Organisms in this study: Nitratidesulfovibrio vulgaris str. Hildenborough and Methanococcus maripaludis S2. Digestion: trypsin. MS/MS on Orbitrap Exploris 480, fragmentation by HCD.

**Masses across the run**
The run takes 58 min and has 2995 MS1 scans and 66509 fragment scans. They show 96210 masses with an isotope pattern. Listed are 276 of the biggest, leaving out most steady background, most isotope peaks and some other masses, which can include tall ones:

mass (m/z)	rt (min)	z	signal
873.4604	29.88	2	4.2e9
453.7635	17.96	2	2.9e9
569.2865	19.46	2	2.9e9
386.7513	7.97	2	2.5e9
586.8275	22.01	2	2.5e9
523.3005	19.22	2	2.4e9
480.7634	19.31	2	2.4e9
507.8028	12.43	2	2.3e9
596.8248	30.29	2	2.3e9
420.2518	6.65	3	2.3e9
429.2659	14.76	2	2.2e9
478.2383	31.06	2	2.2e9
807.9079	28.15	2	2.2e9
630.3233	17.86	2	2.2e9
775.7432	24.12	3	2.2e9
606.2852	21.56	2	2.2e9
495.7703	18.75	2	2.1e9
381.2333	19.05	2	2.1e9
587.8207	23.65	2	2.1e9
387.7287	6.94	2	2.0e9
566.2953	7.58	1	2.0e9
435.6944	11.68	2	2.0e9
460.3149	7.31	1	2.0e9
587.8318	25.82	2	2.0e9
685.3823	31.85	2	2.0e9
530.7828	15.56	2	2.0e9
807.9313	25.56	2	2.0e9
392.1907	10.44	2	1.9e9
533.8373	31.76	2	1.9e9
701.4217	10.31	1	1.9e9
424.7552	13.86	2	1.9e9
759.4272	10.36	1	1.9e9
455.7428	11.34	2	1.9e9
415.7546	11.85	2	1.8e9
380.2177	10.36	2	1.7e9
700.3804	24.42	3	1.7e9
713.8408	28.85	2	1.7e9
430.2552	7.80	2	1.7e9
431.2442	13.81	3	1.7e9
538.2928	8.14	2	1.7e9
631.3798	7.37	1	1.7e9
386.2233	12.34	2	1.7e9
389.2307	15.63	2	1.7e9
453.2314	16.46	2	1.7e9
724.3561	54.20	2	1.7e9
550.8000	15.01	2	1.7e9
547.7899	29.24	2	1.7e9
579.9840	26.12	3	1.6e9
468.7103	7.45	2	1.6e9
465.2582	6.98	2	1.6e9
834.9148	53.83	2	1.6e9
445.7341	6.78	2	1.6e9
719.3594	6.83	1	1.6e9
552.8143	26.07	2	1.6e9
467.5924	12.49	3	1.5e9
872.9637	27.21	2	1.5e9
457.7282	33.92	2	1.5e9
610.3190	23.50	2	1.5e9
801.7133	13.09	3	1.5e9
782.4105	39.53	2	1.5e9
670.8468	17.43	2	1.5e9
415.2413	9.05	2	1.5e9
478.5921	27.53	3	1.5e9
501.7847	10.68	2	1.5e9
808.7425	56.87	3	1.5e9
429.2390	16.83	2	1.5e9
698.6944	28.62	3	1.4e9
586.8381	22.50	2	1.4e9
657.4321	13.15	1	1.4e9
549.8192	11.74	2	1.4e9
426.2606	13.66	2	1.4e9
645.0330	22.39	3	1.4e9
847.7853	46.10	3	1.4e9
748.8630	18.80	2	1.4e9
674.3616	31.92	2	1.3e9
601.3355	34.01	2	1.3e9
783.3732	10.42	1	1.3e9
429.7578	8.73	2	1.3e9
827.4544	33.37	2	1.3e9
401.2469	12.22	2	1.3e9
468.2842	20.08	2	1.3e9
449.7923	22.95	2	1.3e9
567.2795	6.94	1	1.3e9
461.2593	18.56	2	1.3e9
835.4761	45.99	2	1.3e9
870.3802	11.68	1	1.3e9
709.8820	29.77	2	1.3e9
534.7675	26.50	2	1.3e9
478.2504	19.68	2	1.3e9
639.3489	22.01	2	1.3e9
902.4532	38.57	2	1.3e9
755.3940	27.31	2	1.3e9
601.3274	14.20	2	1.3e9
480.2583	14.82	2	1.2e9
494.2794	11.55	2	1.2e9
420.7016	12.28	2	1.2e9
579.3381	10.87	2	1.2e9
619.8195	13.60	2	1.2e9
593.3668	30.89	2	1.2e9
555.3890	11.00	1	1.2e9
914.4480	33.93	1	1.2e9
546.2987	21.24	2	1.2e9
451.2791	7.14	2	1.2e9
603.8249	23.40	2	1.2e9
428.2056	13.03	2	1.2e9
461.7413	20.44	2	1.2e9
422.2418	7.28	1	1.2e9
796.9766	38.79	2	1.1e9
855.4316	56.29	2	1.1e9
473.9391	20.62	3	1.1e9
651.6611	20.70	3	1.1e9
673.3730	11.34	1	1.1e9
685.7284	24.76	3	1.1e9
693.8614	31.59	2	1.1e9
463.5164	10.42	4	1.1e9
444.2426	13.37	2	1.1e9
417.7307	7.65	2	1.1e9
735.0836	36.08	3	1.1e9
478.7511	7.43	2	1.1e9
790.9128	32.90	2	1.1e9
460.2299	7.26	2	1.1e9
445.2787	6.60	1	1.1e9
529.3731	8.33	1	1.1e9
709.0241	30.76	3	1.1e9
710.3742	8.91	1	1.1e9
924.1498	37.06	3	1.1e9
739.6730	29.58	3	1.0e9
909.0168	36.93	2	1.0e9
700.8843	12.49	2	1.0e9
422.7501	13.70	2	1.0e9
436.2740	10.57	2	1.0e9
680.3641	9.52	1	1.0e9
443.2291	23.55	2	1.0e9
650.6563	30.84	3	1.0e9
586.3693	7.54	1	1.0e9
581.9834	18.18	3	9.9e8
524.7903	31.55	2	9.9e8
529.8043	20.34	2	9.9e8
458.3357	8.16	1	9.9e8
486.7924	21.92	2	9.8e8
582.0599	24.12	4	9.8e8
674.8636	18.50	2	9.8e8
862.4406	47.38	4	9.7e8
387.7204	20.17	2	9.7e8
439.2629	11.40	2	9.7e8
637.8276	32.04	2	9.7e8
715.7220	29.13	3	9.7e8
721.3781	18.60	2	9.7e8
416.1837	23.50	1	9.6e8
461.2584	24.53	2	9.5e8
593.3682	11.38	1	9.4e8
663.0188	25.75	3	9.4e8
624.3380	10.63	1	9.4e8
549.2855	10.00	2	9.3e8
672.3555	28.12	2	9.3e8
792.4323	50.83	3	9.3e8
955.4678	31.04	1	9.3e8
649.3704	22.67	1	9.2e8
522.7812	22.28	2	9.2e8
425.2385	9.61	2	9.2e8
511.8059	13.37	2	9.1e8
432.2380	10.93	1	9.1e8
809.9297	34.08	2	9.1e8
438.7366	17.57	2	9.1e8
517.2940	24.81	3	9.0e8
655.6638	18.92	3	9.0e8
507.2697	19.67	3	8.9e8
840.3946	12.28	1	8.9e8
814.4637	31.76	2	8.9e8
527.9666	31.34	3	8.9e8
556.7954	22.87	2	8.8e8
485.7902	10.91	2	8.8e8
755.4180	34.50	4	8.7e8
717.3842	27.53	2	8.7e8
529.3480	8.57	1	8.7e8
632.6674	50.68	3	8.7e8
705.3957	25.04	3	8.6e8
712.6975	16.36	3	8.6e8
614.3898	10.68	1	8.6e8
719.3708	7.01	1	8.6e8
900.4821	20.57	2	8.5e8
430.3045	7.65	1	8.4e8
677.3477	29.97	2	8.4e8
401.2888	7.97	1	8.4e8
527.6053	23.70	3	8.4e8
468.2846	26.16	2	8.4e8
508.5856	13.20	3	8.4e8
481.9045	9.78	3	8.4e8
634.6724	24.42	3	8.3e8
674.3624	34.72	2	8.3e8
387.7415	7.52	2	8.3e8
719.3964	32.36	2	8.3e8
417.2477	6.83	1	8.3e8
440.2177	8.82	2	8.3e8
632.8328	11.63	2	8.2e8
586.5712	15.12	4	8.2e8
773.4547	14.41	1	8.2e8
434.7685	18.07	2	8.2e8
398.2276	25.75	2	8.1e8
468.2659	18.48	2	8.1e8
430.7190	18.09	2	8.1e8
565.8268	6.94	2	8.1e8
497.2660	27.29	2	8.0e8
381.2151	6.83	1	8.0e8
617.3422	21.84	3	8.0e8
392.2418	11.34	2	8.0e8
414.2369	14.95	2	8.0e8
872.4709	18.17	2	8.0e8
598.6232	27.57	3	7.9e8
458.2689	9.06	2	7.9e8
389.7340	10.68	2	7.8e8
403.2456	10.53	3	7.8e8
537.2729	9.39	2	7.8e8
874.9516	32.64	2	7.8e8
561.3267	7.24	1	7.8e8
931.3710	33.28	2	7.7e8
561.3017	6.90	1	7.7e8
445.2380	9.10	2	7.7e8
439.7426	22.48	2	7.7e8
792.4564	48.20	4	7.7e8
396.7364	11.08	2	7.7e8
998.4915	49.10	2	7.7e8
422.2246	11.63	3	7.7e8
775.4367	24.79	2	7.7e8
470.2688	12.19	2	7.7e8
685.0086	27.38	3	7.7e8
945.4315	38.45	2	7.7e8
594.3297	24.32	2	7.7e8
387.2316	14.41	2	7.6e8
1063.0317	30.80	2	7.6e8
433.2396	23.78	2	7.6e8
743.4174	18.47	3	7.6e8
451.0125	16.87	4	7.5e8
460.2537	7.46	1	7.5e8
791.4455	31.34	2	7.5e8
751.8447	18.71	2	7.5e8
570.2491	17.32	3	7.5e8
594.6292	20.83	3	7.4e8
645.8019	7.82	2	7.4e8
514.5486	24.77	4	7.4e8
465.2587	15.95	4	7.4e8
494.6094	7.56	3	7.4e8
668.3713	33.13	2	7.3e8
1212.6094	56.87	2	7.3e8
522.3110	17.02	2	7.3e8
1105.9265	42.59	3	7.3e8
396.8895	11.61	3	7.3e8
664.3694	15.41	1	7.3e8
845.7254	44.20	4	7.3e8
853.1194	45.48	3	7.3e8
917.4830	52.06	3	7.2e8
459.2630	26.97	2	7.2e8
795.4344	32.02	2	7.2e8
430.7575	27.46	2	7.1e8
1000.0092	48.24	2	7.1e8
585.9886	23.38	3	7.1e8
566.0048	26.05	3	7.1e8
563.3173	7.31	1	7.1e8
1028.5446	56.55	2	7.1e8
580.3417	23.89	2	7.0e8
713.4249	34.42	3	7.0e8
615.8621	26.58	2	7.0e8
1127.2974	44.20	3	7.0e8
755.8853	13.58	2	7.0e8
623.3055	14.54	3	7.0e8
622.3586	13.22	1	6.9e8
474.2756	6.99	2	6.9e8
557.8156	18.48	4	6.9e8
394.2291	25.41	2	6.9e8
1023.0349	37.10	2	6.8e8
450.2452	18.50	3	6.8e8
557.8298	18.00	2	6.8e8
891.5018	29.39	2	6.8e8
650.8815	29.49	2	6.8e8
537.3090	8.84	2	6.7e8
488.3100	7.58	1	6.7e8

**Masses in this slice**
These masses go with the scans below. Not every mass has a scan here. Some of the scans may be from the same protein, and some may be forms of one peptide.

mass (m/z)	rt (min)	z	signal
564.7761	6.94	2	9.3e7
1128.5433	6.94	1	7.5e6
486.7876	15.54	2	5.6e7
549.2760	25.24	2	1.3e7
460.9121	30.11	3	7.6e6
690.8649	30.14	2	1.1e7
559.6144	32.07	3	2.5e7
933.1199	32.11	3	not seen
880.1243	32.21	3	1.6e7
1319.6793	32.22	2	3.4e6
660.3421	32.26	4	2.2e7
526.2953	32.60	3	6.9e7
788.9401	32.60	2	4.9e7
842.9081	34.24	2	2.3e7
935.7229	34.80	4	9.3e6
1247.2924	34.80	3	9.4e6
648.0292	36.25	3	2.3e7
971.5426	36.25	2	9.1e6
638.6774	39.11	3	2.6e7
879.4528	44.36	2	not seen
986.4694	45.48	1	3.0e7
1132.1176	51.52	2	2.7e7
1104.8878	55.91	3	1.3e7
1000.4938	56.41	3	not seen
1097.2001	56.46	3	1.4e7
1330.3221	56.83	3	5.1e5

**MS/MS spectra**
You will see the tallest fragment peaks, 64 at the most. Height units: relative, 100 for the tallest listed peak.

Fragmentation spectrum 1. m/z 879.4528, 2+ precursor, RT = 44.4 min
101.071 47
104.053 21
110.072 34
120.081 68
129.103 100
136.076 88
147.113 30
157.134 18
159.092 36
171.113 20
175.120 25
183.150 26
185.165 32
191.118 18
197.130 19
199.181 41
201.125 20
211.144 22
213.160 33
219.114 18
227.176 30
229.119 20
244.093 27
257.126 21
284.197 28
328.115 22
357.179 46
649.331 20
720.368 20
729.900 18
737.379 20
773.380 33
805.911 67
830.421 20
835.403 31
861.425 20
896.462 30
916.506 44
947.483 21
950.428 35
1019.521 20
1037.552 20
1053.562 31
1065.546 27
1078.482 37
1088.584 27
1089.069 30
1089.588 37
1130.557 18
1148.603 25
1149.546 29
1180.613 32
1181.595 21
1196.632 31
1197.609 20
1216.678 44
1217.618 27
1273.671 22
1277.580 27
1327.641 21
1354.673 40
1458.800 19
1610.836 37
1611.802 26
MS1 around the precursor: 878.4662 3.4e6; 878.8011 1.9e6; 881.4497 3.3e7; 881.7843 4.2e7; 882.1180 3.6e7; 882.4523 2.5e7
Sequence: VLAFMMEVERELYK
Probability correct: 45%
From: Glutamine synthetase, type III (glnN, Q72CM5, Nitratidesulfovibrio vulgaris), if the peptide is right
Ion assignments: 104.053 = M immonium, 120.081 = F immonium, 129.103 = y1-H2O, 136.076 = Y immonium, 147.113 = y1, 185.165 = a2, 213.160 = b2, 284.197 = b3, 773.380 = y12++, 1327.641 = y10, 1611.802 = b13

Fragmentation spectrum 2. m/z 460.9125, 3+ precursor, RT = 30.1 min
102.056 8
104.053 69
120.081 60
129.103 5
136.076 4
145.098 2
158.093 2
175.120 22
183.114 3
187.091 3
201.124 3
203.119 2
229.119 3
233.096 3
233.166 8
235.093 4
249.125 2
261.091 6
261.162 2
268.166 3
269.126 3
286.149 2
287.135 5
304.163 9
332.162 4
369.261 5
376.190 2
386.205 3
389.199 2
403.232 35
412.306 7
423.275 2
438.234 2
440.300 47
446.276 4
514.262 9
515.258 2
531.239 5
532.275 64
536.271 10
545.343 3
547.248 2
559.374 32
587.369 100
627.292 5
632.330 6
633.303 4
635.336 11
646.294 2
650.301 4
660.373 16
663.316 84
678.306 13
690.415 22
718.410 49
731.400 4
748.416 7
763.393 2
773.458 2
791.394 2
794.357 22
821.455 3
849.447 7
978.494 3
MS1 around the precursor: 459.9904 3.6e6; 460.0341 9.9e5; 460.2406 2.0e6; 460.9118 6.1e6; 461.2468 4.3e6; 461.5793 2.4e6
Sequence: RVLAFMMEVER
Probability correct: 99%
From: Glutamine synthetase, type III (glnN, Q72CM5, Nitratidesulfovibrio vulgaris)
Ion assignments: 102.056 = E immonium, 104.053 = M immonium, 120.081 = F immonium, 158.093 = y1-NH3, 175.120 = y1, 201.124 = internal EV-CO, 229.119 = internal EV, 233.096 = internal ME-CO, 261.091 = internal ME, 286.149 = y2-H2O, 287.135 = y2-NH3, 304.163 = y2, 332.162 = y5++, 369.261 = b3, 386.205 = y3-NH3, 403.232 = y3, 412.306 = a4, 423.275 = b4-NH3, 440.300 = b4, 514.262 = y4-H2O, 532.275 = y4, 559.374 = a5, 587.369 = b5, 646.294 = y5-NH3, 663.316 = y5, 690.415 = a6, 718.410 = b6, 794.357 = y6, 821.455 = a7, 849.447 = b7, 978.494 = b8
Likely interfering peptide: FLDVLGTR, 2+, precursor 460.77. Ions: 261.162 = b2, 376.190 = b3, 446.276 = y4, 545.343 = y5, 660.373 = y6, 773.458 = y7

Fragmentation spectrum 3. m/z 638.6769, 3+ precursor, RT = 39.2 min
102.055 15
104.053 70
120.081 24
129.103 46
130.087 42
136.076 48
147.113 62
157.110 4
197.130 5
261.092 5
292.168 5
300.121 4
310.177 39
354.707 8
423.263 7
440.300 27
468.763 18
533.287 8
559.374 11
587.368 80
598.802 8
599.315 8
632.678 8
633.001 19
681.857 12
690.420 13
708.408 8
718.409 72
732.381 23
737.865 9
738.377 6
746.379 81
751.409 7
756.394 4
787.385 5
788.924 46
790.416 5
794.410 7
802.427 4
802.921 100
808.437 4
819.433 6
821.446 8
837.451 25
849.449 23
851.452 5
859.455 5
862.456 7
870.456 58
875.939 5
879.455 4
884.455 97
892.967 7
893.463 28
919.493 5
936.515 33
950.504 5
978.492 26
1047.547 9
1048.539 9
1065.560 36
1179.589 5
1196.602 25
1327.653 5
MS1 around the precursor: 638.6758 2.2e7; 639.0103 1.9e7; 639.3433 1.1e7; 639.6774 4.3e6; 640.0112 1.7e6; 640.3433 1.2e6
Relative to scan 2, the neutral mass is about 533.29 Da heavier. Shared peaks include that scan's b4, b5, b6, b7 and b8. Moved by the same mass: that scan's y1 to 708.408 (y5 here), y2 to 837.451 (y6 here), y3 to 936.515 (y7 here), y4 to 1065.560 (y8 here), y5 to 1196.602 (y9 here).
Sequence: RVLAFMMEVERELYK
Probability correct: 99%
From: Glutamine synthetase, type III (glnN, Q72CM5, Nitratidesulfovibrio vulgaris)
Ion assignments: 102.055 = E immonium, 104.053 = M immonium, 120.081 = F immonium, 129.103 = y1-H2O, 130.087 = y1-NH3, 136.076 = Y immonium, 147.113 = y1, 261.092 = internal ME, 292.168 = y2-H2O, 310.177 = y2, 354.707 = y5++, 423.263 = y3, 440.300 = b4, 468.763 = y7++, 533.287 = y8++, 559.374 = a5, 587.368 = b5, 598.802 = y9++, 633.001 = precursor-NH3+++, 681.857 = b11++, 690.420 = a6, 708.408 = y5, 718.409 = b6, 737.865 = y11++, 746.379 = b12++, 794.410 = b13-NH3++, 802.921 = b13++, 819.433 = y6-H2O, 837.451 = y6, 849.449 = b7, 870.456 = y14-H2O++, 875.939 = b14-NH3++, 879.455 = y14++, 884.455 = b14++, 919.493 = y7-NH3, 936.515 = y7, 950.504 = a8, 978.492 = b8, 1047.547 = y8-H2O, 1048.539 = y8-NH3, 1065.560 = y8, 1196.602 = y9, 1327.653 = y10

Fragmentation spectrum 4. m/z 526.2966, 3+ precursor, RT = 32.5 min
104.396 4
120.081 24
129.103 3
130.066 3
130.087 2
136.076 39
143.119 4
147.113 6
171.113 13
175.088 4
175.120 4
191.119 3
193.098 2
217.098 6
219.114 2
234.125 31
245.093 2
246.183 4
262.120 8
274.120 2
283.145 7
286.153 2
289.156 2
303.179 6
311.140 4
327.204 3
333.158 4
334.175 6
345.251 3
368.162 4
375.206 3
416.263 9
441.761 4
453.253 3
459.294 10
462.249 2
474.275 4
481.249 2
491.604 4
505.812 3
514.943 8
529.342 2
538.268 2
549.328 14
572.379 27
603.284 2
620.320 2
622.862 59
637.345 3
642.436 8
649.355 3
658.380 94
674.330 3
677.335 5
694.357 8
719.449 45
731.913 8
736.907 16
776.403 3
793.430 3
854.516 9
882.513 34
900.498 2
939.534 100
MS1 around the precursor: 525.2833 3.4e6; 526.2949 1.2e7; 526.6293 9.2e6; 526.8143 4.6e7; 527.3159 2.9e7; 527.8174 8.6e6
Sequence: NFAFSRPDLLIAGR
Probability correct: 99%
From: Glutamine synthetase, type III (glnN, Q72CM5, Nitratidesulfovibrio vulgaris)
Ion assignments: 120.081 = F immonium, 175.120 = y1, 191.119 = internal FA-CO, 219.114 = internal FA, 234.125 = a2, 245.093 = b2-NH3, 262.120 = b2, 286.153 = y3-NH3, 303.179 = y3, 333.158 = b3, 416.263 = y4, 462.249 = internal AFSR, 505.812 = y9++, 549.328 = y10++, 622.862 = y11++, 642.436 = y6, 658.380 = y12++, 731.913 = y13++, 854.516 = y8
Likely interfering peptide: IGYFLNVVK, 2+, precursor 526.81. Ions: 147.113 = y1, 171.113 = b2, 246.183 = y2, 334.175 = b3, 345.251 = y3, 459.294 = y4, 481.249 = b4, 572.379 = y5, 719.449 = y6, 882.513 = y7, 939.534 = y8

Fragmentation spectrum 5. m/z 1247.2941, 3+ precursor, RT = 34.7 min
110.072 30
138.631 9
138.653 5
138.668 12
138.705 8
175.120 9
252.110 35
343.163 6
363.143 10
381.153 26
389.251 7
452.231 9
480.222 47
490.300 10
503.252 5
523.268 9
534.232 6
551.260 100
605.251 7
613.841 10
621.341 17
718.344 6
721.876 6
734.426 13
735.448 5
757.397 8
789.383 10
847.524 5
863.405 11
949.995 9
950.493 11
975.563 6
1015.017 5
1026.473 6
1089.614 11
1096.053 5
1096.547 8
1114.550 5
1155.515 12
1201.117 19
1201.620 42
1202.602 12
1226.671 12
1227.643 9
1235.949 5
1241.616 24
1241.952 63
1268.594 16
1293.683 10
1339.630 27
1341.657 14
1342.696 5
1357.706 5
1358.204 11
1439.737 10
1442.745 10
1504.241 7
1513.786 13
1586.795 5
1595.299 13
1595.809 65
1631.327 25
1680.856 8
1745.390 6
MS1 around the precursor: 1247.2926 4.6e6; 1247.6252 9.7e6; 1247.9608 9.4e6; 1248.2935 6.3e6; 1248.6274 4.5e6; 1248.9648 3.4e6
Sequence: HNEVAPSQYEIAPIYETGNLATDHNQIIMTTLR
Probability correct: 99%
From: Glutamine synthetase, type III (glnN, Q72CM5, Nitratidesulfovibrio vulgaris)
Ion assignments: 110.072 = H immonium, 175.120 = y1, 252.110 = b2, 343.163 = internal NEV, 363.143 = b3-H2O, 381.153 = b3, 389.251 = y3, 452.231 = a4, 480.222 = b4, 490.300 = y4, 503.252 = internal PIYE, 523.268 = a5, 534.232 = b5-NH3, 551.260 = b5, 613.841 = y10++, 621.341 = y5, 718.344 = internal PSQYEI, 721.876 = y12++, 734.426 = y6, 757.397 = y13++, 863.405 = b8, 949.995 = y17++, 950.493 = y17++ 13C, 975.563 = y8, 1026.473 = b9, 1089.614 = y9, 1096.053 = y19++, 1096.547 = y19++ 13C, 1155.515 = b10, 1201.117 = y21++, 1201.620 = y21++ 13C, 1226.671 = y10, 1241.616 = precursor-NH3+++, 1241.952 = precursor-NH3+++ 13C, 1268.594 = b11, 1339.630 = b12, 1357.706 = y24++, 1358.204 = y24++ 13C, 1442.745 = y12, 1513.786 = y13, 1586.795 = y28-NH3++, 1595.299 = y28++

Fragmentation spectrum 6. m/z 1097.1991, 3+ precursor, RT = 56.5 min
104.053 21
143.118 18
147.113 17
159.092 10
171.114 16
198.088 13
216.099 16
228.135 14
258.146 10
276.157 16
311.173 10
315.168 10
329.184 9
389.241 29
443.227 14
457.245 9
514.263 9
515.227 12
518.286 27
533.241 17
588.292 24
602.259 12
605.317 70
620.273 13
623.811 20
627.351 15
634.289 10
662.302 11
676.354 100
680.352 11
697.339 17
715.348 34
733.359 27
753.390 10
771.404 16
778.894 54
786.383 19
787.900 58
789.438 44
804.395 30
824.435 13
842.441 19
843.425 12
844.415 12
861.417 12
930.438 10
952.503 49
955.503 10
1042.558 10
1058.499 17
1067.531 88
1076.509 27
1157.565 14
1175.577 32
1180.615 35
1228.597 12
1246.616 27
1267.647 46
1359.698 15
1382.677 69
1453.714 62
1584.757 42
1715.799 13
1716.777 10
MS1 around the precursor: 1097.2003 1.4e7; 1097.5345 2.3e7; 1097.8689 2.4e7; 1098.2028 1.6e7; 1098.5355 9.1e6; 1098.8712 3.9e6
Sequence: AVGSSMSIAGSQVALNTMMADSLDYIASELEK
Probability correct: 99%
From: Glutamine synthetase, type III (glnN, Q72CM5, Nitratidesulfovibrio vulgaris)
Ion assignments: 104.053 = M immonium, 143.118 = a2, 147.113 = y1, 171.114 = b2, 198.088 = internal SQ-H2O, 216.099 = internal SQ, 228.135 = b3, 258.146 = y2-H2O, 276.157 = y2, 311.173 = internal LNT-H2O, 315.168 = b4, 329.184 = internal LNT, 389.241 = y3, 515.227 = b6-H2O, 518.286 = y4, 533.241 = b6, 588.292 = y5-NH3, 602.259 = b7-H2O, 605.317 = y5, 620.273 = b7, 676.354 = y6, 715.348 = b8-H2O, 733.359 = b8, 786.383 = b9-H2O, 789.438 = y7, 804.395 = b9, 861.417 = b10, 930.438 = b11-H2O, 952.503 = y8, 1058.499 = b12-H2O, 1067.531 = y9, 1076.509 = b12, 1157.565 = b13-H2O, 1175.577 = b13, 1180.615 = y10, 1228.597 = b14-H2O, 1246.616 = b14, 1267.647 = y11, 1359.698 = b15, 1382.677 = y12, 1453.714 = y13, 1584.757 = y14, 1715.799 = y15

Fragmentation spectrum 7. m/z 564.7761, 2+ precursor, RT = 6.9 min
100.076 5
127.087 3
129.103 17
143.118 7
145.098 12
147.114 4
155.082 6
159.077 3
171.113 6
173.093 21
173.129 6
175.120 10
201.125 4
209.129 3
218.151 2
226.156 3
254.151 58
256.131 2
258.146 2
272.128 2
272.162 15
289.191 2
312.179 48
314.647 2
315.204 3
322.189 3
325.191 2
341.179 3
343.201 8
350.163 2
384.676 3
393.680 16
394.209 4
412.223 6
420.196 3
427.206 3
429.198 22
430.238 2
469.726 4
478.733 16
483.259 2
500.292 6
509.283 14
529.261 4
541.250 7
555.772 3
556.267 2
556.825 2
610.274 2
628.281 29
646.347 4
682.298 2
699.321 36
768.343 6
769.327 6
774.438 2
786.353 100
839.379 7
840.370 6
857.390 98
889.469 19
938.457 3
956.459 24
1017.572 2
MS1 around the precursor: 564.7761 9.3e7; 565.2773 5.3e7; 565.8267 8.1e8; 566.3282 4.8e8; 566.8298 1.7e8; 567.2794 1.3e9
Sequence: ATVASASNDHR
Probability correct: 99%
From: Glutamine synthetase, type III (glnN, Q72CM5, Nitratidesulfovibrio vulgaris)
Ion assignments: 143.118 = internal VA-CO, 145.098 = a2, 155.082 = b2-H2O, 159.077 = internal AS, 171.113 = internal VA, 173.093 = b2, 173.129 = internal TV-CO, 175.120 = y1, 201.125 = internal TV, 254.151 = b3-H2O, 258.146 = internal VAS, 272.162 = b3, 312.179 = y2, 314.647 = y5++, 315.204 = a4, 325.191 = b4-H2O, 343.201 = b4, 350.163 = y6++, 384.676 = y7-H2O++, 393.680 = y7++, 412.223 = b5-H2O, 420.196 = y8-H2O++, 427.206 = y3, 429.198 = y8++, 469.726 = y9-H2O++, 478.733 = y9++, 483.259 = b6-H2O, 529.261 = y10++, 541.250 = y4, 555.772 = precursor-H2O++, 556.267 = precursor-NH3++, 610.274 = y5-H2O, 628.281 = y5, 682.298 = y6-NH3, 699.321 = y6, 768.343 = y7-H2O, 769.327 = y7-NH3, 786.353 = y7, 839.379 = y8-H2O, 840.370 = y8-NH3, 857.390 = y8, 938.457 = y9-H2O, 956.459 = y9

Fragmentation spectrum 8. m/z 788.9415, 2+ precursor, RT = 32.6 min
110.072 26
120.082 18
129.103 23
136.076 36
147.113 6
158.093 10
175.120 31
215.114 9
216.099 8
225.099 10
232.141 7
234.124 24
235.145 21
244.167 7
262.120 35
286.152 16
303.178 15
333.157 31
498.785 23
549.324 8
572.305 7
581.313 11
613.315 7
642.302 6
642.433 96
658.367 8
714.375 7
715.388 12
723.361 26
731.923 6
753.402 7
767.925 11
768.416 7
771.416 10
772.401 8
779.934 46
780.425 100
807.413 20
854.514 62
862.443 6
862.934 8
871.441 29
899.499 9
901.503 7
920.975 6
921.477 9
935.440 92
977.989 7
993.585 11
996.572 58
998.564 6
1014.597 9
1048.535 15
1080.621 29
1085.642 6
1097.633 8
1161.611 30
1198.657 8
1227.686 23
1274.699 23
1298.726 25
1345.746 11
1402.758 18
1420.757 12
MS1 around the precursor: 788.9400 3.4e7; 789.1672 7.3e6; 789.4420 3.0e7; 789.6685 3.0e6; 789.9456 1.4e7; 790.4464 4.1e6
The same neutral mass as scan 4, at another charge and at about the same time. The peaks in common include scan 4's b2, b3, y1, y3, y6, y8, y10++ and y13++.
Sequence: NFAFSRPDLLIAGR
Probability correct: 99%
From: Glutamine synthetase, type III (glnN, Q72CM5, Nitratidesulfovibrio vulgaris)
Ion assignments: 120.082 = F immonium, 158.093 = y1-NH3, 175.120 = y1, 215.114 = y2-NH3, 232.141 = y2, 234.124 = a2, 262.120 = b2, 286.152 = y3-NH3, 303.178 = y3, 333.157 = b3, 549.324 = y10++, 572.305 = b10-H2O++, 581.313 = b10++, 642.433 = y6, 723.361 = b6, 731.923 = y13++, 779.934 = precursor-H2O++, 780.425 = precursor-NH3++, 854.514 = y8, 935.440 = b8, 993.585 = y9-NH3, 1048.535 = b9, 1080.621 = y10-NH3, 1097.633 = y10, 1161.611 = b10, 1227.686 = y11-NH3, 1274.699 = b11, 1298.726 = y12-NH3, 1345.746 = b12, 1402.758 = b13
Likely interfering peptide: HSQFISFPIRVDGEQVNTTPALWREPK, 4+, precursor 788.92. Ions: 147.113 = y1, 225.099 = b2, 244.167 = y2, 613.315 = b5, 715.388 = y5, 996.572 = y8, 1198.657 = y10

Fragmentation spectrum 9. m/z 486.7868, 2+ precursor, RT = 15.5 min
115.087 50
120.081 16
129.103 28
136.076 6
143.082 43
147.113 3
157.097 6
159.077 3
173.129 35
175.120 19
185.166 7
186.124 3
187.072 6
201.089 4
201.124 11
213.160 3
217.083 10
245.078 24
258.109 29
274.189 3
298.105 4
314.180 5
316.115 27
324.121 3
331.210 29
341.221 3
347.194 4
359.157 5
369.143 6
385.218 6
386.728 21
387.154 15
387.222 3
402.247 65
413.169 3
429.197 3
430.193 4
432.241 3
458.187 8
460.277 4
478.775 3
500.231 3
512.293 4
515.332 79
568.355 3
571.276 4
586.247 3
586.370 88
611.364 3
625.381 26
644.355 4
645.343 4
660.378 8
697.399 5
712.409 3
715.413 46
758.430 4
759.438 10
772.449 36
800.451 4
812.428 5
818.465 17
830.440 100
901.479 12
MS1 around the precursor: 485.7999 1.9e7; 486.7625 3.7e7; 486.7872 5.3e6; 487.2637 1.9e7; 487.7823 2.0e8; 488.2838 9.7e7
Sequence: SLFGARPPK
Probability correct: 65%
From: Glutamine synthetase, type III (glnN, Q72CM5, Nitratidesulfovibrio vulgaris), if the peptide is right
Ion assignments: 120.081 = F immonium, 129.103 = y1-H2O, 147.113 = y1, 173.129 = a2, 201.124 = b2, 341.221 = y3, 386.728 = y7++, 568.355 = y5, 625.381 = y6, 772.449 = y7
Likely interfering peptide: AADEALAGVR, 2+, precursor 486.76. Ions: 143.082 = b2, 175.120 = y1, 258.109 = b3, 274.189 = y2, 331.210 = y3, 387.154 = b4, 402.247 = y4, 458.187 = b5, 515.332 = y5, 571.276 = b6, 586.370 = y6, 715.413 = y7, 830.440 = y8, 901.479 = y9

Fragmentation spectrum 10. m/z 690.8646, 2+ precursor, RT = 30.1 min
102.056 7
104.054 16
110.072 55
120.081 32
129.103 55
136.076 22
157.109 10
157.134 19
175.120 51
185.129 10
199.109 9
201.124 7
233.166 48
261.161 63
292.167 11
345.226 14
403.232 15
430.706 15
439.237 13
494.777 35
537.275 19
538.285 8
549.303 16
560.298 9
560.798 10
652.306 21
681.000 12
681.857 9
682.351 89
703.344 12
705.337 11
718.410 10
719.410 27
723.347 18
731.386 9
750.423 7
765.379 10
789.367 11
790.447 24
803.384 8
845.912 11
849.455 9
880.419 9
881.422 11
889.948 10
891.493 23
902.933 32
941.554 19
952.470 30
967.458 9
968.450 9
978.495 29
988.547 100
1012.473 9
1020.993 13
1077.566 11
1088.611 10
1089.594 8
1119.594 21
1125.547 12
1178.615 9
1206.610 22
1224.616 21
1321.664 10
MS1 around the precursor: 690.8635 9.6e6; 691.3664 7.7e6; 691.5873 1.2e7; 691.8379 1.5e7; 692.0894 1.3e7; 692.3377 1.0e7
The same neutral mass as scan 2, at another charge and at about the same time. The peaks in common include that scan's b6, b7, b8, y1 and y3.
Sequence: RVLAFMMEVER
Probability correct: 99%
From: Glutamine synthetase, type III (glnN, Q72CM5, Nitratidesulfovibrio vulgaris)
Ion assignments: 102.056 = E immonium, 104.054 = M immonium, 120.081 = F immonium, 157.109 = y1-H2O, 175.120 = y1, 403.232 = y3, 681.857 = precursor-H2O++, 682.351 = precursor-NH3++, 718.410 = b6, 849.455 = b7, 978.495 = b8, 1012.473 = y8, 1077.566 = b9, 1125.547 = y9, 1178.615 = a10, 1206.610 = b10, 1224.616 = y10

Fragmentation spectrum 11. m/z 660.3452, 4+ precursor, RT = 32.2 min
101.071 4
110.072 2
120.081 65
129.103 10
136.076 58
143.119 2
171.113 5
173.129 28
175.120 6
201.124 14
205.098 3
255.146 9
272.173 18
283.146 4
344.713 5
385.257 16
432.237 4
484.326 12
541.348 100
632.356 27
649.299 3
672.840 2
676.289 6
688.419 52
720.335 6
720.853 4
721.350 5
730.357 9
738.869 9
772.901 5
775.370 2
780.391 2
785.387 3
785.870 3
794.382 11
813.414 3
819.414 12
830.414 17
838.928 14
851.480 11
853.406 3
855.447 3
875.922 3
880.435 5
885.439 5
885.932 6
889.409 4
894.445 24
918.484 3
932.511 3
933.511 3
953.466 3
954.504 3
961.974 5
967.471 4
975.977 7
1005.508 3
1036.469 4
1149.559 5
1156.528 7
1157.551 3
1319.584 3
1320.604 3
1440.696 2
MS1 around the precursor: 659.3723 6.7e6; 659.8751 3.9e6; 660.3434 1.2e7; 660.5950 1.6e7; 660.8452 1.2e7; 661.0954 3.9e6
Sequence: SLFGARPPKGQEFEDQYFGVIPR
Probability correct: 99%
From: Glutamine synthetase, type III (glnN, Q72CM5, Nitratidesulfovibrio vulgaris)
Ion assignments: 101.071 = Q immonium, 120.081 = F immonium, 136.076 = Y immonium, 173.129 = a2, 175.120 = y1, 201.124 = b2, 205.098 = internal FG, 255.146 = y2-NH3, 272.173 = y2, 344.713 = y6++, 385.257 = y3, 432.237 = internal FGAR, 484.326 = y4, 541.348 = y5, 632.356 = b6, 688.419 = y6, 772.901 = b14++, 813.414 = y21+++, 830.414 = b15++, 851.480 = y7, 885.439 = b16-H2O++, 885.932 = b16-NH3++, 894.445 = b16++, 967.471 = b17-NH3++, 975.977 = b17++

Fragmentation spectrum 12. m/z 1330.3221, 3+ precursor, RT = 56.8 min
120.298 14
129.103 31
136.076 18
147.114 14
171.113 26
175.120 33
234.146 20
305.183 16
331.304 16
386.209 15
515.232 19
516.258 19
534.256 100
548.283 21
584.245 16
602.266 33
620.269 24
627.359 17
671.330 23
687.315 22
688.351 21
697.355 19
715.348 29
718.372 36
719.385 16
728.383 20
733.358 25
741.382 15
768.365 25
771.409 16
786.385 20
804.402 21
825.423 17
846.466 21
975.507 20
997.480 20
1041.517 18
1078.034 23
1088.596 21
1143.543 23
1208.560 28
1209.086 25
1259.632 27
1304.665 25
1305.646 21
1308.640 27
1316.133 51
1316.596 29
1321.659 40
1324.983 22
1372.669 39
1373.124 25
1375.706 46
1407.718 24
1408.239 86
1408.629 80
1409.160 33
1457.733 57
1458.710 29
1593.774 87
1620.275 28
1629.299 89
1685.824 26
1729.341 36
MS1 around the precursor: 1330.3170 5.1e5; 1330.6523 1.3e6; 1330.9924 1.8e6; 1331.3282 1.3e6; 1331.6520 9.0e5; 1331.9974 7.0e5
Compared with scan 6, the neutral mass is about 699.37 Da heavier. Recurring here: that scan's b2, b7, b8, b9 and y1. Moved by the same mass: scan 6's y2 to 975.507 (y10 here), y3 to 1088.596 (y11 here), y5 to 1304.665 (y13 here), y6 to 1375.706 (y14 here).
Sequence: AVGSSMSIAGSQVALNTMMADSLDYIASELEKAIGGDASK
Probability correct: 90%
From: Glutamine synthetase, type III (glnN, Q72CM5, Nitratidesulfovibrio vulgaris)
Ion assignments: 129.103 = y1-H2O, 136.076 = Y immonium, 147.114 = y1, 171.113 = b2, 234.146 = y2, 305.183 = y3, 515.232 = b6-H2O, 534.256 = y6, 602.266 = b7-H2O, 620.269 = b7, 688.351 = y14++, 715.348 = b8-H2O, 718.372 = y8, 733.358 = b8, 786.385 = b9-H2O, 804.402 = b9, 846.466 = y9, 975.507 = y10, 1041.517 = y20++, 1088.596 = y11, 1304.665 = y13, 1375.706 = y14, 1620.275 = y32-NH3++

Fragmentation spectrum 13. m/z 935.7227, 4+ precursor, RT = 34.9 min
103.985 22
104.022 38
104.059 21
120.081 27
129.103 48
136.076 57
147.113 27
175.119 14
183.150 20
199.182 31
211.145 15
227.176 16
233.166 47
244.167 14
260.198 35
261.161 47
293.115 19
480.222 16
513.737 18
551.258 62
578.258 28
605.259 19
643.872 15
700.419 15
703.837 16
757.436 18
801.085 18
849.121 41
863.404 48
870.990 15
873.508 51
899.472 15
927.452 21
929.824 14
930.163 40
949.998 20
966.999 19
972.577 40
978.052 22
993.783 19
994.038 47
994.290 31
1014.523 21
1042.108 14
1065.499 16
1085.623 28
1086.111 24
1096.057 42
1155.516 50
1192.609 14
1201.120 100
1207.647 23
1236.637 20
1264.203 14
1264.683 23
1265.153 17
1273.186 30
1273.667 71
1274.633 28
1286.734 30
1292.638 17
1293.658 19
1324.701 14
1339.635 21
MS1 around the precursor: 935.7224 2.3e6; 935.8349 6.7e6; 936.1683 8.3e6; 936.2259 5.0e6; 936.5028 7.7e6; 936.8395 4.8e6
The same neutral mass as scan 5, in a different charge state and at about the same time. Recurring here: that scan's b5, b8, b10, b12, y1, y17++, y19++ and y21++.
Sequence: HNEVAPSQYEIAPIYETGNLATDHNQIIMTTLR
Probability correct: 90%
From: Glutamine synthetase, type III (glnN, Q72CM5, Nitratidesulfovibrio vulgaris)
Ion assignments: 136.076 = Y immonium, 175.119 = y1, 480.222 = b4, 513.737 = b9++, 551.258 = b5, 578.258 = b10++, 605.259 = internal PSQYE, 801.085 = y21+++, 863.404 = b8, 899.472 = y16++, 949.998 = y17++, 1014.523 = y18++, 1096.057 = y19++, 1155.516 = b10, 1192.609 = y21-NH3++, 1201.120 = y21++, 1236.637 = y22++, 1339.635 = b12
Likely interfering peptide: FLMDESKDVNINIGEKVSVLNAEIK, 3+, precursor 935.83. Ions: 147.113 = y1, 260.198 = y2, 261.161 = b2, 873.508 = y8, 972.577 = y9, 1065.499 = b9, 1286.734 = y12

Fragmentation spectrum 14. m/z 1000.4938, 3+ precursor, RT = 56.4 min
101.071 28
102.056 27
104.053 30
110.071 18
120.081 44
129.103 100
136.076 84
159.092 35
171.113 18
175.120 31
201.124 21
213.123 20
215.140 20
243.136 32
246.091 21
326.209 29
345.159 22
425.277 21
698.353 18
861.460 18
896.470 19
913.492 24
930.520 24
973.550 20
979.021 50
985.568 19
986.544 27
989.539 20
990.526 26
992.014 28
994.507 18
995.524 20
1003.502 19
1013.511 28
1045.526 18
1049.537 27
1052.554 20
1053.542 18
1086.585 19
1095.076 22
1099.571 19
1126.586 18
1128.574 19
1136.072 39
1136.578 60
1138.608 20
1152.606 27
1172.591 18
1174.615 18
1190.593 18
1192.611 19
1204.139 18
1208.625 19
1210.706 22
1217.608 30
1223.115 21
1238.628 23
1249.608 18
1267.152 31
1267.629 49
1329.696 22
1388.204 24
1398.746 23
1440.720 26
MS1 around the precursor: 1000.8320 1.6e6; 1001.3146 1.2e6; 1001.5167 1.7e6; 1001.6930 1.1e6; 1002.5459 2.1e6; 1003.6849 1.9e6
Sequence: LGANEAPPAIMSMYLGEQLTDVFEQFK
Probability correct: 60%
From: Glutamine synthetase, type III (glnN, Q72CM5, Nitratidesulfovibrio vulgaris), if the peptide is right
Ion assignments: 101.071 = Q immonium, 102.056 = E immonium, 104.053 = M immonium, 120.081 = F immonium, 129.103 = y1-H2O, 136.076 = Y immonium, 171.113 = b2, 698.353 = y5, 994.507 = precursor-H2O+++, 1013.511 = y8, 1126.586 = y9, 1249.608 = y22-NH3++, 1440.720 = y12

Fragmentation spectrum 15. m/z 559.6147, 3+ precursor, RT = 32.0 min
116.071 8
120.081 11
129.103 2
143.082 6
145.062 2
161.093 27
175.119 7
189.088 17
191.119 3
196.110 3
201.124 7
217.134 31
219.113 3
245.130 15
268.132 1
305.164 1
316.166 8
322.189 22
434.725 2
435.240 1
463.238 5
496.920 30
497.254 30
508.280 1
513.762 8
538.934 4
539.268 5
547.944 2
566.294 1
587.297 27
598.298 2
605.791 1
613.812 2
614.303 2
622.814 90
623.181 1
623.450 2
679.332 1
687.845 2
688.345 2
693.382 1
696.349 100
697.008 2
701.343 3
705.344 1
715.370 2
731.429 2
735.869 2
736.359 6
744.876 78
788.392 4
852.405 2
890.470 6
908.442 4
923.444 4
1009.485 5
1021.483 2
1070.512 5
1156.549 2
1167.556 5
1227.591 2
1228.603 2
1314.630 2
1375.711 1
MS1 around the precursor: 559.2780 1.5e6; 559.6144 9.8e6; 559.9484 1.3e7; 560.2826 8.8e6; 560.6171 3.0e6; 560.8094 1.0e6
Sequence: TSPFAFTGNRFEFR
Probability correct: 99%
From: Glutamine synthetase, type III (glnN, Q72CM5, Nitratidesulfovibrio vulgaris)
Ion assignments: 120.081 = F immonium, 161.093 = a2, 175.119 = y1, 189.088 = b2, 191.119 = internal FA-CO, 217.134 = internal PF-CO, 219.113 = internal FA, 245.130 = internal PF, 268.132 = b3-H2O, 305.164 = y2-NH3, 316.166 = internal PFA, 322.189 = y2, 434.725 = y6++, 463.238 = y7++, 496.920 = y12+++, 497.254 = y12+++ 13C, 513.762 = y8++, 587.297 = y9++, 598.298 = y4, 614.303 = y10-NH3++, 622.814 = y10++, 696.349 = y11++, 735.869 = y12-H2O++, 736.359 = y12-NH3++, 744.876 = y12++, 788.392 = y13++, 908.442 = y7-NH3, 1009.485 = y8-NH3, 1156.549 = y9-NH3, 1227.591 = y10-NH3, 1228.603 = y10-NH3 13C

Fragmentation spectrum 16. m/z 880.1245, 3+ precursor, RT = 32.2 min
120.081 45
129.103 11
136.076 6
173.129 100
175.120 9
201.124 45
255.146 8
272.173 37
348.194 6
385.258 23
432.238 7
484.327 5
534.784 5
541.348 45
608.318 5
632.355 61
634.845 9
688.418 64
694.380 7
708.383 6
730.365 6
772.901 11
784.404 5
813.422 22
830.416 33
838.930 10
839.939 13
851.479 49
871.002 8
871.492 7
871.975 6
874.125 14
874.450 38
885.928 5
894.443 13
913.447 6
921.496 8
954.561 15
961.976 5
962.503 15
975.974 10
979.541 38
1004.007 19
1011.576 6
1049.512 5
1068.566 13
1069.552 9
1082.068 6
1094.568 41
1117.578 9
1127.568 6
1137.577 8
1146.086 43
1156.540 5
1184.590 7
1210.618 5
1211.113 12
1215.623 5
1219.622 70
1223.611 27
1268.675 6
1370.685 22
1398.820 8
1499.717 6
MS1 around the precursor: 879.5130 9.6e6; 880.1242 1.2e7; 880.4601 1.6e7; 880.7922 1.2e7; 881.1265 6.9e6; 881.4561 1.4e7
Same neutral mass as scan 11, at another charge and at about the same time. Shared peaks include scan 11's y1, y2, y3, y4, y5, y6, y7 and y21+++.
Sequence: SLFGARPPKGQEFEDQYFGVIPR
Probability correct: 99%
From: Glutamine synthetase, type III (glnN, Q72CM5, Nitratidesulfovibrio vulgaris)
Ion assignments: 120.081 = F immonium, 136.076 = Y immonium, 173.129 = a2, 175.120 = y1, 201.124 = b2, 255.146 = y2-NH3, 272.173 = y2, 348.194 = b3, 385.258 = y3, 432.238 = internal FGAR, 484.327 = y4, 541.348 = y5, 632.355 = b6, 634.845 = b12++, 688.418 = y6, 708.383 = b13++, 772.901 = b14++, 813.422 = y21+++, 830.416 = b15++, 851.479 = y7, 874.125 = precursor-H2O+++, 874.450 = precursor-NH3+++, 885.928 = b16-NH3++, 894.443 = b16++, 954.561 = b9, 975.974 = b17++, 979.541 = y8, 1004.007 = y17++, 1011.576 = b10, 1049.512 = b18++, 1082.068 = y18++, 1094.568 = y9, 1117.578 = y19++, 1137.577 = y20-NH3++, 1146.086 = y20++, 1210.618 = y21-H2O++, 1211.113 = y21-NH3++, 1219.622 = y21++, 1223.611 = y10, 1268.675 = b12, 1370.685 = y11, 1499.717 = y12

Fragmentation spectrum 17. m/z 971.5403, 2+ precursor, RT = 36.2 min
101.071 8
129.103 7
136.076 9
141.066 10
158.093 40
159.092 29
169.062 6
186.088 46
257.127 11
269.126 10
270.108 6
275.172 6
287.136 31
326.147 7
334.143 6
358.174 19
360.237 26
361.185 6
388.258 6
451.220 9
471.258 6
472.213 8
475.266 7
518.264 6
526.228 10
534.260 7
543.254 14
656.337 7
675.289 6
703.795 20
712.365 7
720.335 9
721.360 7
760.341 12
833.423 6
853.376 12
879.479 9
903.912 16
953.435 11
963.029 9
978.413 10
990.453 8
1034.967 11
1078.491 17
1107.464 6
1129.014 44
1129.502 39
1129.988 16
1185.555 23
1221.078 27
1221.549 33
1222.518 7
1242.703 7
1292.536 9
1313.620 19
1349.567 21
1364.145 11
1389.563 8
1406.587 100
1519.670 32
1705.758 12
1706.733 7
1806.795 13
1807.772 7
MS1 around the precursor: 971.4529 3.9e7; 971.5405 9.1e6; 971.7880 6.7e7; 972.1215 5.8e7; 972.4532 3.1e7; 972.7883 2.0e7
Sequence: AIGGDASKLNEAVQSLLQK
Probability correct: 90%
From: Glutamine synthetase, type III (glnN, Q72CM5, Nitratidesulfovibrio vulgaris)
Ion assignments: 101.071 = Q immonium, 129.103 = y1-H2O, 275.172 = y2, 388.258 = y3, 712.365 = b15-H2O++, 721.360 = b15++, 879.479 = y17++, 963.029 = precursor-NH3++, 1242.703 = y11

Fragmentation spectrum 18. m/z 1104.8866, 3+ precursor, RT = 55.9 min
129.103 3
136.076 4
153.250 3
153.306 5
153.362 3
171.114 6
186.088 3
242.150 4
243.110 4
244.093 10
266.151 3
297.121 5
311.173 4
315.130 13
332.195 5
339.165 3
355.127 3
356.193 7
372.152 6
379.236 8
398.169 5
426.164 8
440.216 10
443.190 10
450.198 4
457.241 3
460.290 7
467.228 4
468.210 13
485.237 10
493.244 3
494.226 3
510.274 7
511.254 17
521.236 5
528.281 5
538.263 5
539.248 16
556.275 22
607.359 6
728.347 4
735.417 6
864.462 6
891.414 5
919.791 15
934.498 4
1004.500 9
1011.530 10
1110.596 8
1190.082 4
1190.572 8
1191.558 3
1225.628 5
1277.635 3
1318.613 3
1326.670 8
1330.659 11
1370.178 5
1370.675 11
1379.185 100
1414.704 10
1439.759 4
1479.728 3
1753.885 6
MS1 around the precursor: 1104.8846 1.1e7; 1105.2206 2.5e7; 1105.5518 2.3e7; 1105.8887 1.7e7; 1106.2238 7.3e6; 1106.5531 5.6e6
Sequence: LGANEAPPAIMSMYLGEQLTDVFEQFKQGK
Probability correct: 99%
From: Glutamine synthetase, type III (glnN, Q72CM5, Nitratidesulfovibrio vulgaris)
Ion assignments: 129.103 = y1-H2O, 136.076 = Y immonium, 171.114 = b2, 186.088 = internal AN, 242.150 = b3, 243.110 = internal GAN, 244.093 = internal NE, 266.151 = internal APP, 297.121 = internal ANE-H2O, 315.130 = internal ANE, 332.195 = y3, 339.165 = b4-NH3, 356.193 = b4, 372.152 = internal GANE, 379.236 = internal PPAI, 457.241 = a5, 460.290 = y4, 467.228 = b5-H2O, 468.210 = b5-NH3, 485.237 = b5, 510.274 = internal PPAIM, 528.281 = a6, 538.263 = b6-H2O, 539.248 = b6-NH3, 556.275 = b6, 607.359 = y5, 735.417 = y6, 864.462 = y7, 934.498 = b10, 1011.530 = y8, 1110.596 = y9, 1190.082 = y20++, 1225.628 = y10, 1326.670 = y11, 1330.659 = y23++, 1370.178 = y24-H2O++, 1370.675 = y24-NH3++, 1379.185 = y24++, 1414.704 = y25++, 1439.759 = y12, 1753.885 = y15

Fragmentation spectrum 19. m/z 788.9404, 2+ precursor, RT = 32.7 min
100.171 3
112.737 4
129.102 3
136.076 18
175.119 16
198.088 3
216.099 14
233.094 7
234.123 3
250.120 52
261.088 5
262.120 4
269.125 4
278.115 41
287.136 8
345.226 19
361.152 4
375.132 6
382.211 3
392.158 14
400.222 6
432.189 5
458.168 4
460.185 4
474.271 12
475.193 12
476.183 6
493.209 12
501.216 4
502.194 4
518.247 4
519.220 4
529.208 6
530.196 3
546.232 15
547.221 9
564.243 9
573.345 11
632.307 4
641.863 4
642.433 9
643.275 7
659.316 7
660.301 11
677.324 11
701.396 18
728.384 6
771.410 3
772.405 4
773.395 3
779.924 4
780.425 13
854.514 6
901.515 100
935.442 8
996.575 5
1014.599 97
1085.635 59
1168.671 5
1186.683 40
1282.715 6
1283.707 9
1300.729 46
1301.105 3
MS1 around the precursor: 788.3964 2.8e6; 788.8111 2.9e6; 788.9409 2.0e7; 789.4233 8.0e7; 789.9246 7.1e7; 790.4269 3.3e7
The same neutral mass as scan 4, at another charge and at about the same time. Shared peaks include that scan's b2, y1, y6 and y8.
Sequence: NFAFSRPDLLIAGR
Probability correct: 90%
From: Glutamine synthetase, type III (glnN, Q72CM5, Nitratidesulfovibrio vulgaris)
Ion assignments: 175.119 = y1, 234.123 = a2, 262.120 = b2, 642.433 = y6, 780.425 = precursor-NH3++, 854.514 = y8, 935.442 = b8

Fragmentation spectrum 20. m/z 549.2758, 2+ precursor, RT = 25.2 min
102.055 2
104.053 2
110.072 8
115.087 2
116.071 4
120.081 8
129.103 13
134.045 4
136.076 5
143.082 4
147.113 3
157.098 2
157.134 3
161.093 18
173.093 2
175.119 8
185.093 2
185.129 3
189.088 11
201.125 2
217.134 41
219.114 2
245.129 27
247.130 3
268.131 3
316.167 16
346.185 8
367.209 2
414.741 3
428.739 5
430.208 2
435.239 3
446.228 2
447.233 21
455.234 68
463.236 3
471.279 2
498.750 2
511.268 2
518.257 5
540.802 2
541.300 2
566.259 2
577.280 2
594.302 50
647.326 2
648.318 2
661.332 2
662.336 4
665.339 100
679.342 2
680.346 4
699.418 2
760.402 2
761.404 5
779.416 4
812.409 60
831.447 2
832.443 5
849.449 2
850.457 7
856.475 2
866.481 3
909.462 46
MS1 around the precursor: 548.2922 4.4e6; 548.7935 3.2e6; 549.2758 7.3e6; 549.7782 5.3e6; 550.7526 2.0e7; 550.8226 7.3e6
Compared with scan 15, the neutral mass is about 579.29 Da lighter. Recurring here: that scan's b2 and y1. Moved by the same mass, divided by the ion's charge: scan 15's y12++ to 455.234 (y8++ here), y13++ to 498.750 (y9++ here).
Sequence: TSPFAFTGNR
Probability correct: 99%
From: Glutamine synthetase, type III (glnN, Q72CM5, Nitratidesulfovibrio vulgaris)
Ion assignments: 120.081 = F immonium, 157.098 = internal SP-CO, 161.093 = a2, 175.119 = y1, 185.093 = internal SP, 189.088 = b2, 217.134 = internal PF-CO, 219.114 = internal FA, 245.129 = internal PF, 268.131 = b3-H2O, 316.167 = internal PFA, 346.185 = y3, 430.208 = y4-NH3, 446.228 = y8-H2O++, 447.233 = y4, 455.234 = y8++, 463.236 = internal PFAF, 498.750 = y9++, 577.280 = y5-NH3, 594.302 = y5, 647.326 = y6-H2O, 648.318 = y6-NH3, 665.339 = y6, 812.409 = y7, 909.462 = y8

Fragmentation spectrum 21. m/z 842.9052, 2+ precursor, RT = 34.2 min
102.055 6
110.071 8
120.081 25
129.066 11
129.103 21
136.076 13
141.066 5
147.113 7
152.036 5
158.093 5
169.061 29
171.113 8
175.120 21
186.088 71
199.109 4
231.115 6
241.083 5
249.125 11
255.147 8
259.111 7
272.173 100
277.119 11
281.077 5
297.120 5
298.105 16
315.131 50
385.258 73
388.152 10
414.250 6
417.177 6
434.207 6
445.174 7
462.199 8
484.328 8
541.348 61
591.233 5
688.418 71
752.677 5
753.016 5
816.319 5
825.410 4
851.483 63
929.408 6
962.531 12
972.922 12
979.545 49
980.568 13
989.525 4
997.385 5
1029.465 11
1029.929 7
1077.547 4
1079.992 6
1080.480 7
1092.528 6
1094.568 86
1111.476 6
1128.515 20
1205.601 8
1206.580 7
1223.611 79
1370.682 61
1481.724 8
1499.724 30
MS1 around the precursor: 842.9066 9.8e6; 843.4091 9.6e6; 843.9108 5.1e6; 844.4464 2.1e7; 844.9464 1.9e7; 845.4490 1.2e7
Compared with scan 16, this peptide measures about 953.56 Da lighter. The peaks in common include scan 16's y5, y6, y7, y8, y9, y10, y11 and y12.
Sequence: GQEFEDQYFGVIPR
Probability correct: 99%
From: Glutamine synthetase, type III (glnN, Q72CM5, Nitratidesulfovibrio vulgaris)
Ion assignments: 102.055 = E immonium, 120.081 = F immonium, 136.076 = Y immonium, 158.093 = a2, 169.061 = b2-NH3, 175.120 = y1, 186.088 = b2, 249.125 = internal EF-CO, 255.147 = y2-NH3, 259.111 = internal EF-H2O, 272.173 = y2, 277.119 = internal EF, 297.120 = b3-H2O, 298.105 = b3-NH3, 315.131 = b3, 385.258 = y3, 434.207 = a4, 445.174 = b4-NH3, 462.199 = b4, 484.328 = y4, 541.348 = y5, 688.418 = y6, 816.319 = b7-H2O, 851.483 = y7, 979.545 = y8, 997.385 = b8, 1077.547 = y9-NH3, 1094.568 = y9, 1205.601 = y10-H2O, 1206.580 = y10-NH3, 1223.611 = y10, 1370.682 = y11, 1481.724 = y12-H2O, 1499.724 = y12

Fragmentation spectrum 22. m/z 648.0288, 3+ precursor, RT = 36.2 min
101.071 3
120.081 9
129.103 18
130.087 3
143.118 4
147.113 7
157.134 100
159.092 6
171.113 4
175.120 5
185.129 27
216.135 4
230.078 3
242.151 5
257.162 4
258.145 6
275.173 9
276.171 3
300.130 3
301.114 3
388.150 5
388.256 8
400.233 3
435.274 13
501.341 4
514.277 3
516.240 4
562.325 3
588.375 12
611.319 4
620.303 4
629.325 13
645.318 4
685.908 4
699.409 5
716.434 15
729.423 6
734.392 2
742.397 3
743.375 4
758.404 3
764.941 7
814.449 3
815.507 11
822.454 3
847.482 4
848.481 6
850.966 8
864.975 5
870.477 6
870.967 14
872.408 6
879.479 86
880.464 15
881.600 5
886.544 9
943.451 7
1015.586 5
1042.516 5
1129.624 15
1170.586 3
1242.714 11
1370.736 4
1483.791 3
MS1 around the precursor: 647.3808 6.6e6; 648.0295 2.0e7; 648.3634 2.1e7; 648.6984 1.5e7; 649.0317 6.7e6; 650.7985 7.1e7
Same neutral mass as scan 17, at another charge and at about the same time. The peaks in common include scan 17's y2, y3, y11 and y17++.
Sequence: AIGGDASKLNEAVQSLLQK
Probability correct: 99%
From: Glutamine synthetase, type III (glnN, Q72CM5, Nitratidesulfovibrio vulgaris)
Ion assignments: 101.071 = Q immonium, 129.103 = y1-H2O, 130.087 = y1-NH3, 147.113 = y1, 157.134 = a2, 185.129 = b2, 216.135 = internal SK, 230.078 = internal GGD, 242.151 = b3, 257.162 = y2-H2O, 258.145 = y2-NH3, 275.173 = y2, 301.114 = internal GGDA, 388.256 = y3, 501.341 = y4, 588.375 = y5, 685.908 = y12++, 699.409 = y6-NH3, 716.434 = y6, 729.423 = y13++, 764.941 = y14++, 815.507 = y7, 822.454 = y15++, 850.966 = y16++, 870.477 = y17-H2O++, 870.967 = y17-NH3++, 879.479 = y17++, 886.544 = y8, 1015.586 = y9, 1129.624 = y10, 1242.714 = y11
Likely interfering peptide: IGNFKVDLDPIFKNEVIMNPQR, 4+, precursor 647.60. Ions: 171.113 = b2, 175.120 = y1, 400.233 = y3, 514.277 = y4, 645.318 = y5, 758.404 = y6

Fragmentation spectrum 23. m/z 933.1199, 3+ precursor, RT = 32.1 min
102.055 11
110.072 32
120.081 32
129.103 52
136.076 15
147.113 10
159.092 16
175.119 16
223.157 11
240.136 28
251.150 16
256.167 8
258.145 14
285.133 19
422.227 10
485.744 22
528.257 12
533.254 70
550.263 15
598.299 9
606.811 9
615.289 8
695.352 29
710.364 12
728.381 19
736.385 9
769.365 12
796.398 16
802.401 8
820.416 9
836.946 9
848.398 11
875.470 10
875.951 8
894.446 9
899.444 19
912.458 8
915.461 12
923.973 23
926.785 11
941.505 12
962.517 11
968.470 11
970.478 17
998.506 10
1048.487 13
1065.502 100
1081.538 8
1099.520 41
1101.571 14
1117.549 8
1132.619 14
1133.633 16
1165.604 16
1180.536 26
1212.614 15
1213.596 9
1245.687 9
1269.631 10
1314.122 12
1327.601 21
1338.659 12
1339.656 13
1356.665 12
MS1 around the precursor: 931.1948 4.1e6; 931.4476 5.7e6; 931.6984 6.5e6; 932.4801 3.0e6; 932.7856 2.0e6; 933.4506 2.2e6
Sequence: HLNYSIGNAELGSLFDPGDTPHENAK via the M+1 peak
Probability correct: 99%
From: Glutamine synthetase, type III (glnN, Q72CM5, Nitratidesulfovibrio vulgaris)
Ion assignments: 102.055 = E immonium, 110.072 = H immonium, 120.081 = F immonium, 129.103 = y1-H2O, 136.076 = Y immonium, 147.113 = y1, 223.157 = a2, 240.136 = internal SIG-H2O, 251.150 = b2, 258.145 = internal SIG, 485.744 = b9++, 528.257 = b4, 533.254 = y10++, 550.263 = b10++, 598.299 = y5, 606.811 = b11++, 615.289 = b5, 695.352 = y6, 710.364 = b6-H2O, 728.381 = b6, 796.398 = y7, 899.444 = b8, 926.785 = precursor-H2O+++, 970.478 = b9, 1048.487 = y10-NH3, 1065.502 = y10, 1099.520 = b10, 1180.536 = y11, 1212.614 = b11, 1269.631 = b12, 1327.601 = y12, 1338.659 = b13-H2O, 1339.656 = b13-NH3, 1356.665 = b13

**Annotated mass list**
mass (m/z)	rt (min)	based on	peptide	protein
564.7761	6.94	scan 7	ATVASASNDHR	glnN
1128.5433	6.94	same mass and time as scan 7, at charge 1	ATVASASNDHR	glnN
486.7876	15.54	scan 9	SLFGARPPK (uncertain)	glnN, if the peptide is right
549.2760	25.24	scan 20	TSPFAFTGNR	glnN
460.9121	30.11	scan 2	RVLAFMMEVER	glnN
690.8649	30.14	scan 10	RVLAFMMEVER	glnN
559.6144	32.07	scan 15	TSPFAFTGNRFEFR	glnN
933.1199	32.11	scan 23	HLNYSIGNAELGSLFDPGDTPHENAK via the M+1 peak	glnN
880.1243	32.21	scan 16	SLFGARPPKGQEFEDQYFGVIPR	glnN
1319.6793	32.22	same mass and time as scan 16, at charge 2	SLFGARPPKGQEFEDQYFGVIPR	glnN
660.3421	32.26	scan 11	SLFGARPPKGQEFEDQYFGVIPR	glnN
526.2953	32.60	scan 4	NFAFSRPDLLIAGR	glnN
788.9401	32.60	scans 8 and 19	NFAFSRPDLLIAGR	glnN
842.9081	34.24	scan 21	GQEFEDQYFGVIPR	glnN
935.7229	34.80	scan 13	HNEVAPSQYEIAPIYETGNLATDHNQIIMTTLR	glnN
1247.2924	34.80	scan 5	HNEVAPSQYEIAPIYETGNLATDHNQIIMTTLR	glnN
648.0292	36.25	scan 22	AIGGDASKLNEAVQSLLQK	glnN
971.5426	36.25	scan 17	AIGGDASKLNEAVQSLLQK	glnN
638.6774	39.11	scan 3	RVLAFMMEVERELYK	glnN
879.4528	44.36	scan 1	VLAFMMEVERELYK (only a guess)	glnN, if the peptide is right
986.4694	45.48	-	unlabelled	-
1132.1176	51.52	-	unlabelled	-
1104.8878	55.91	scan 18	LGANEAPPAIMSMYLGEQLTDVFEQFKQGK	glnN
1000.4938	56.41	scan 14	LGANEAPPAIMSMYLGEQLTDVFEQFK (uncertain)	glnN, if the peptide is right
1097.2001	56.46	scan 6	AVGSSMSIAGSQVALNTMMADSLDYIASELEK	glnN
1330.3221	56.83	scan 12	AVGSSMSIAGSQVALNTMMADSLDYIASELEKAIGGDASK	glnN

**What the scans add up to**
- Scans 2, 3, 4, 5, 6, 7, 8, 10, 11, 12, 13, 15, 16, 17, 18, 19, 20, 21, 22 and 23: 14 peptides of Glutamine synthetase, type III (glnN, Q72CM5, Nitratidesulfovibrio vulgaris). These scans cover residues 233-284, 293-325, 351-376, 397-437 and 467-531 of its 726 residues. Scans 1, 9 and 14 may belong here too.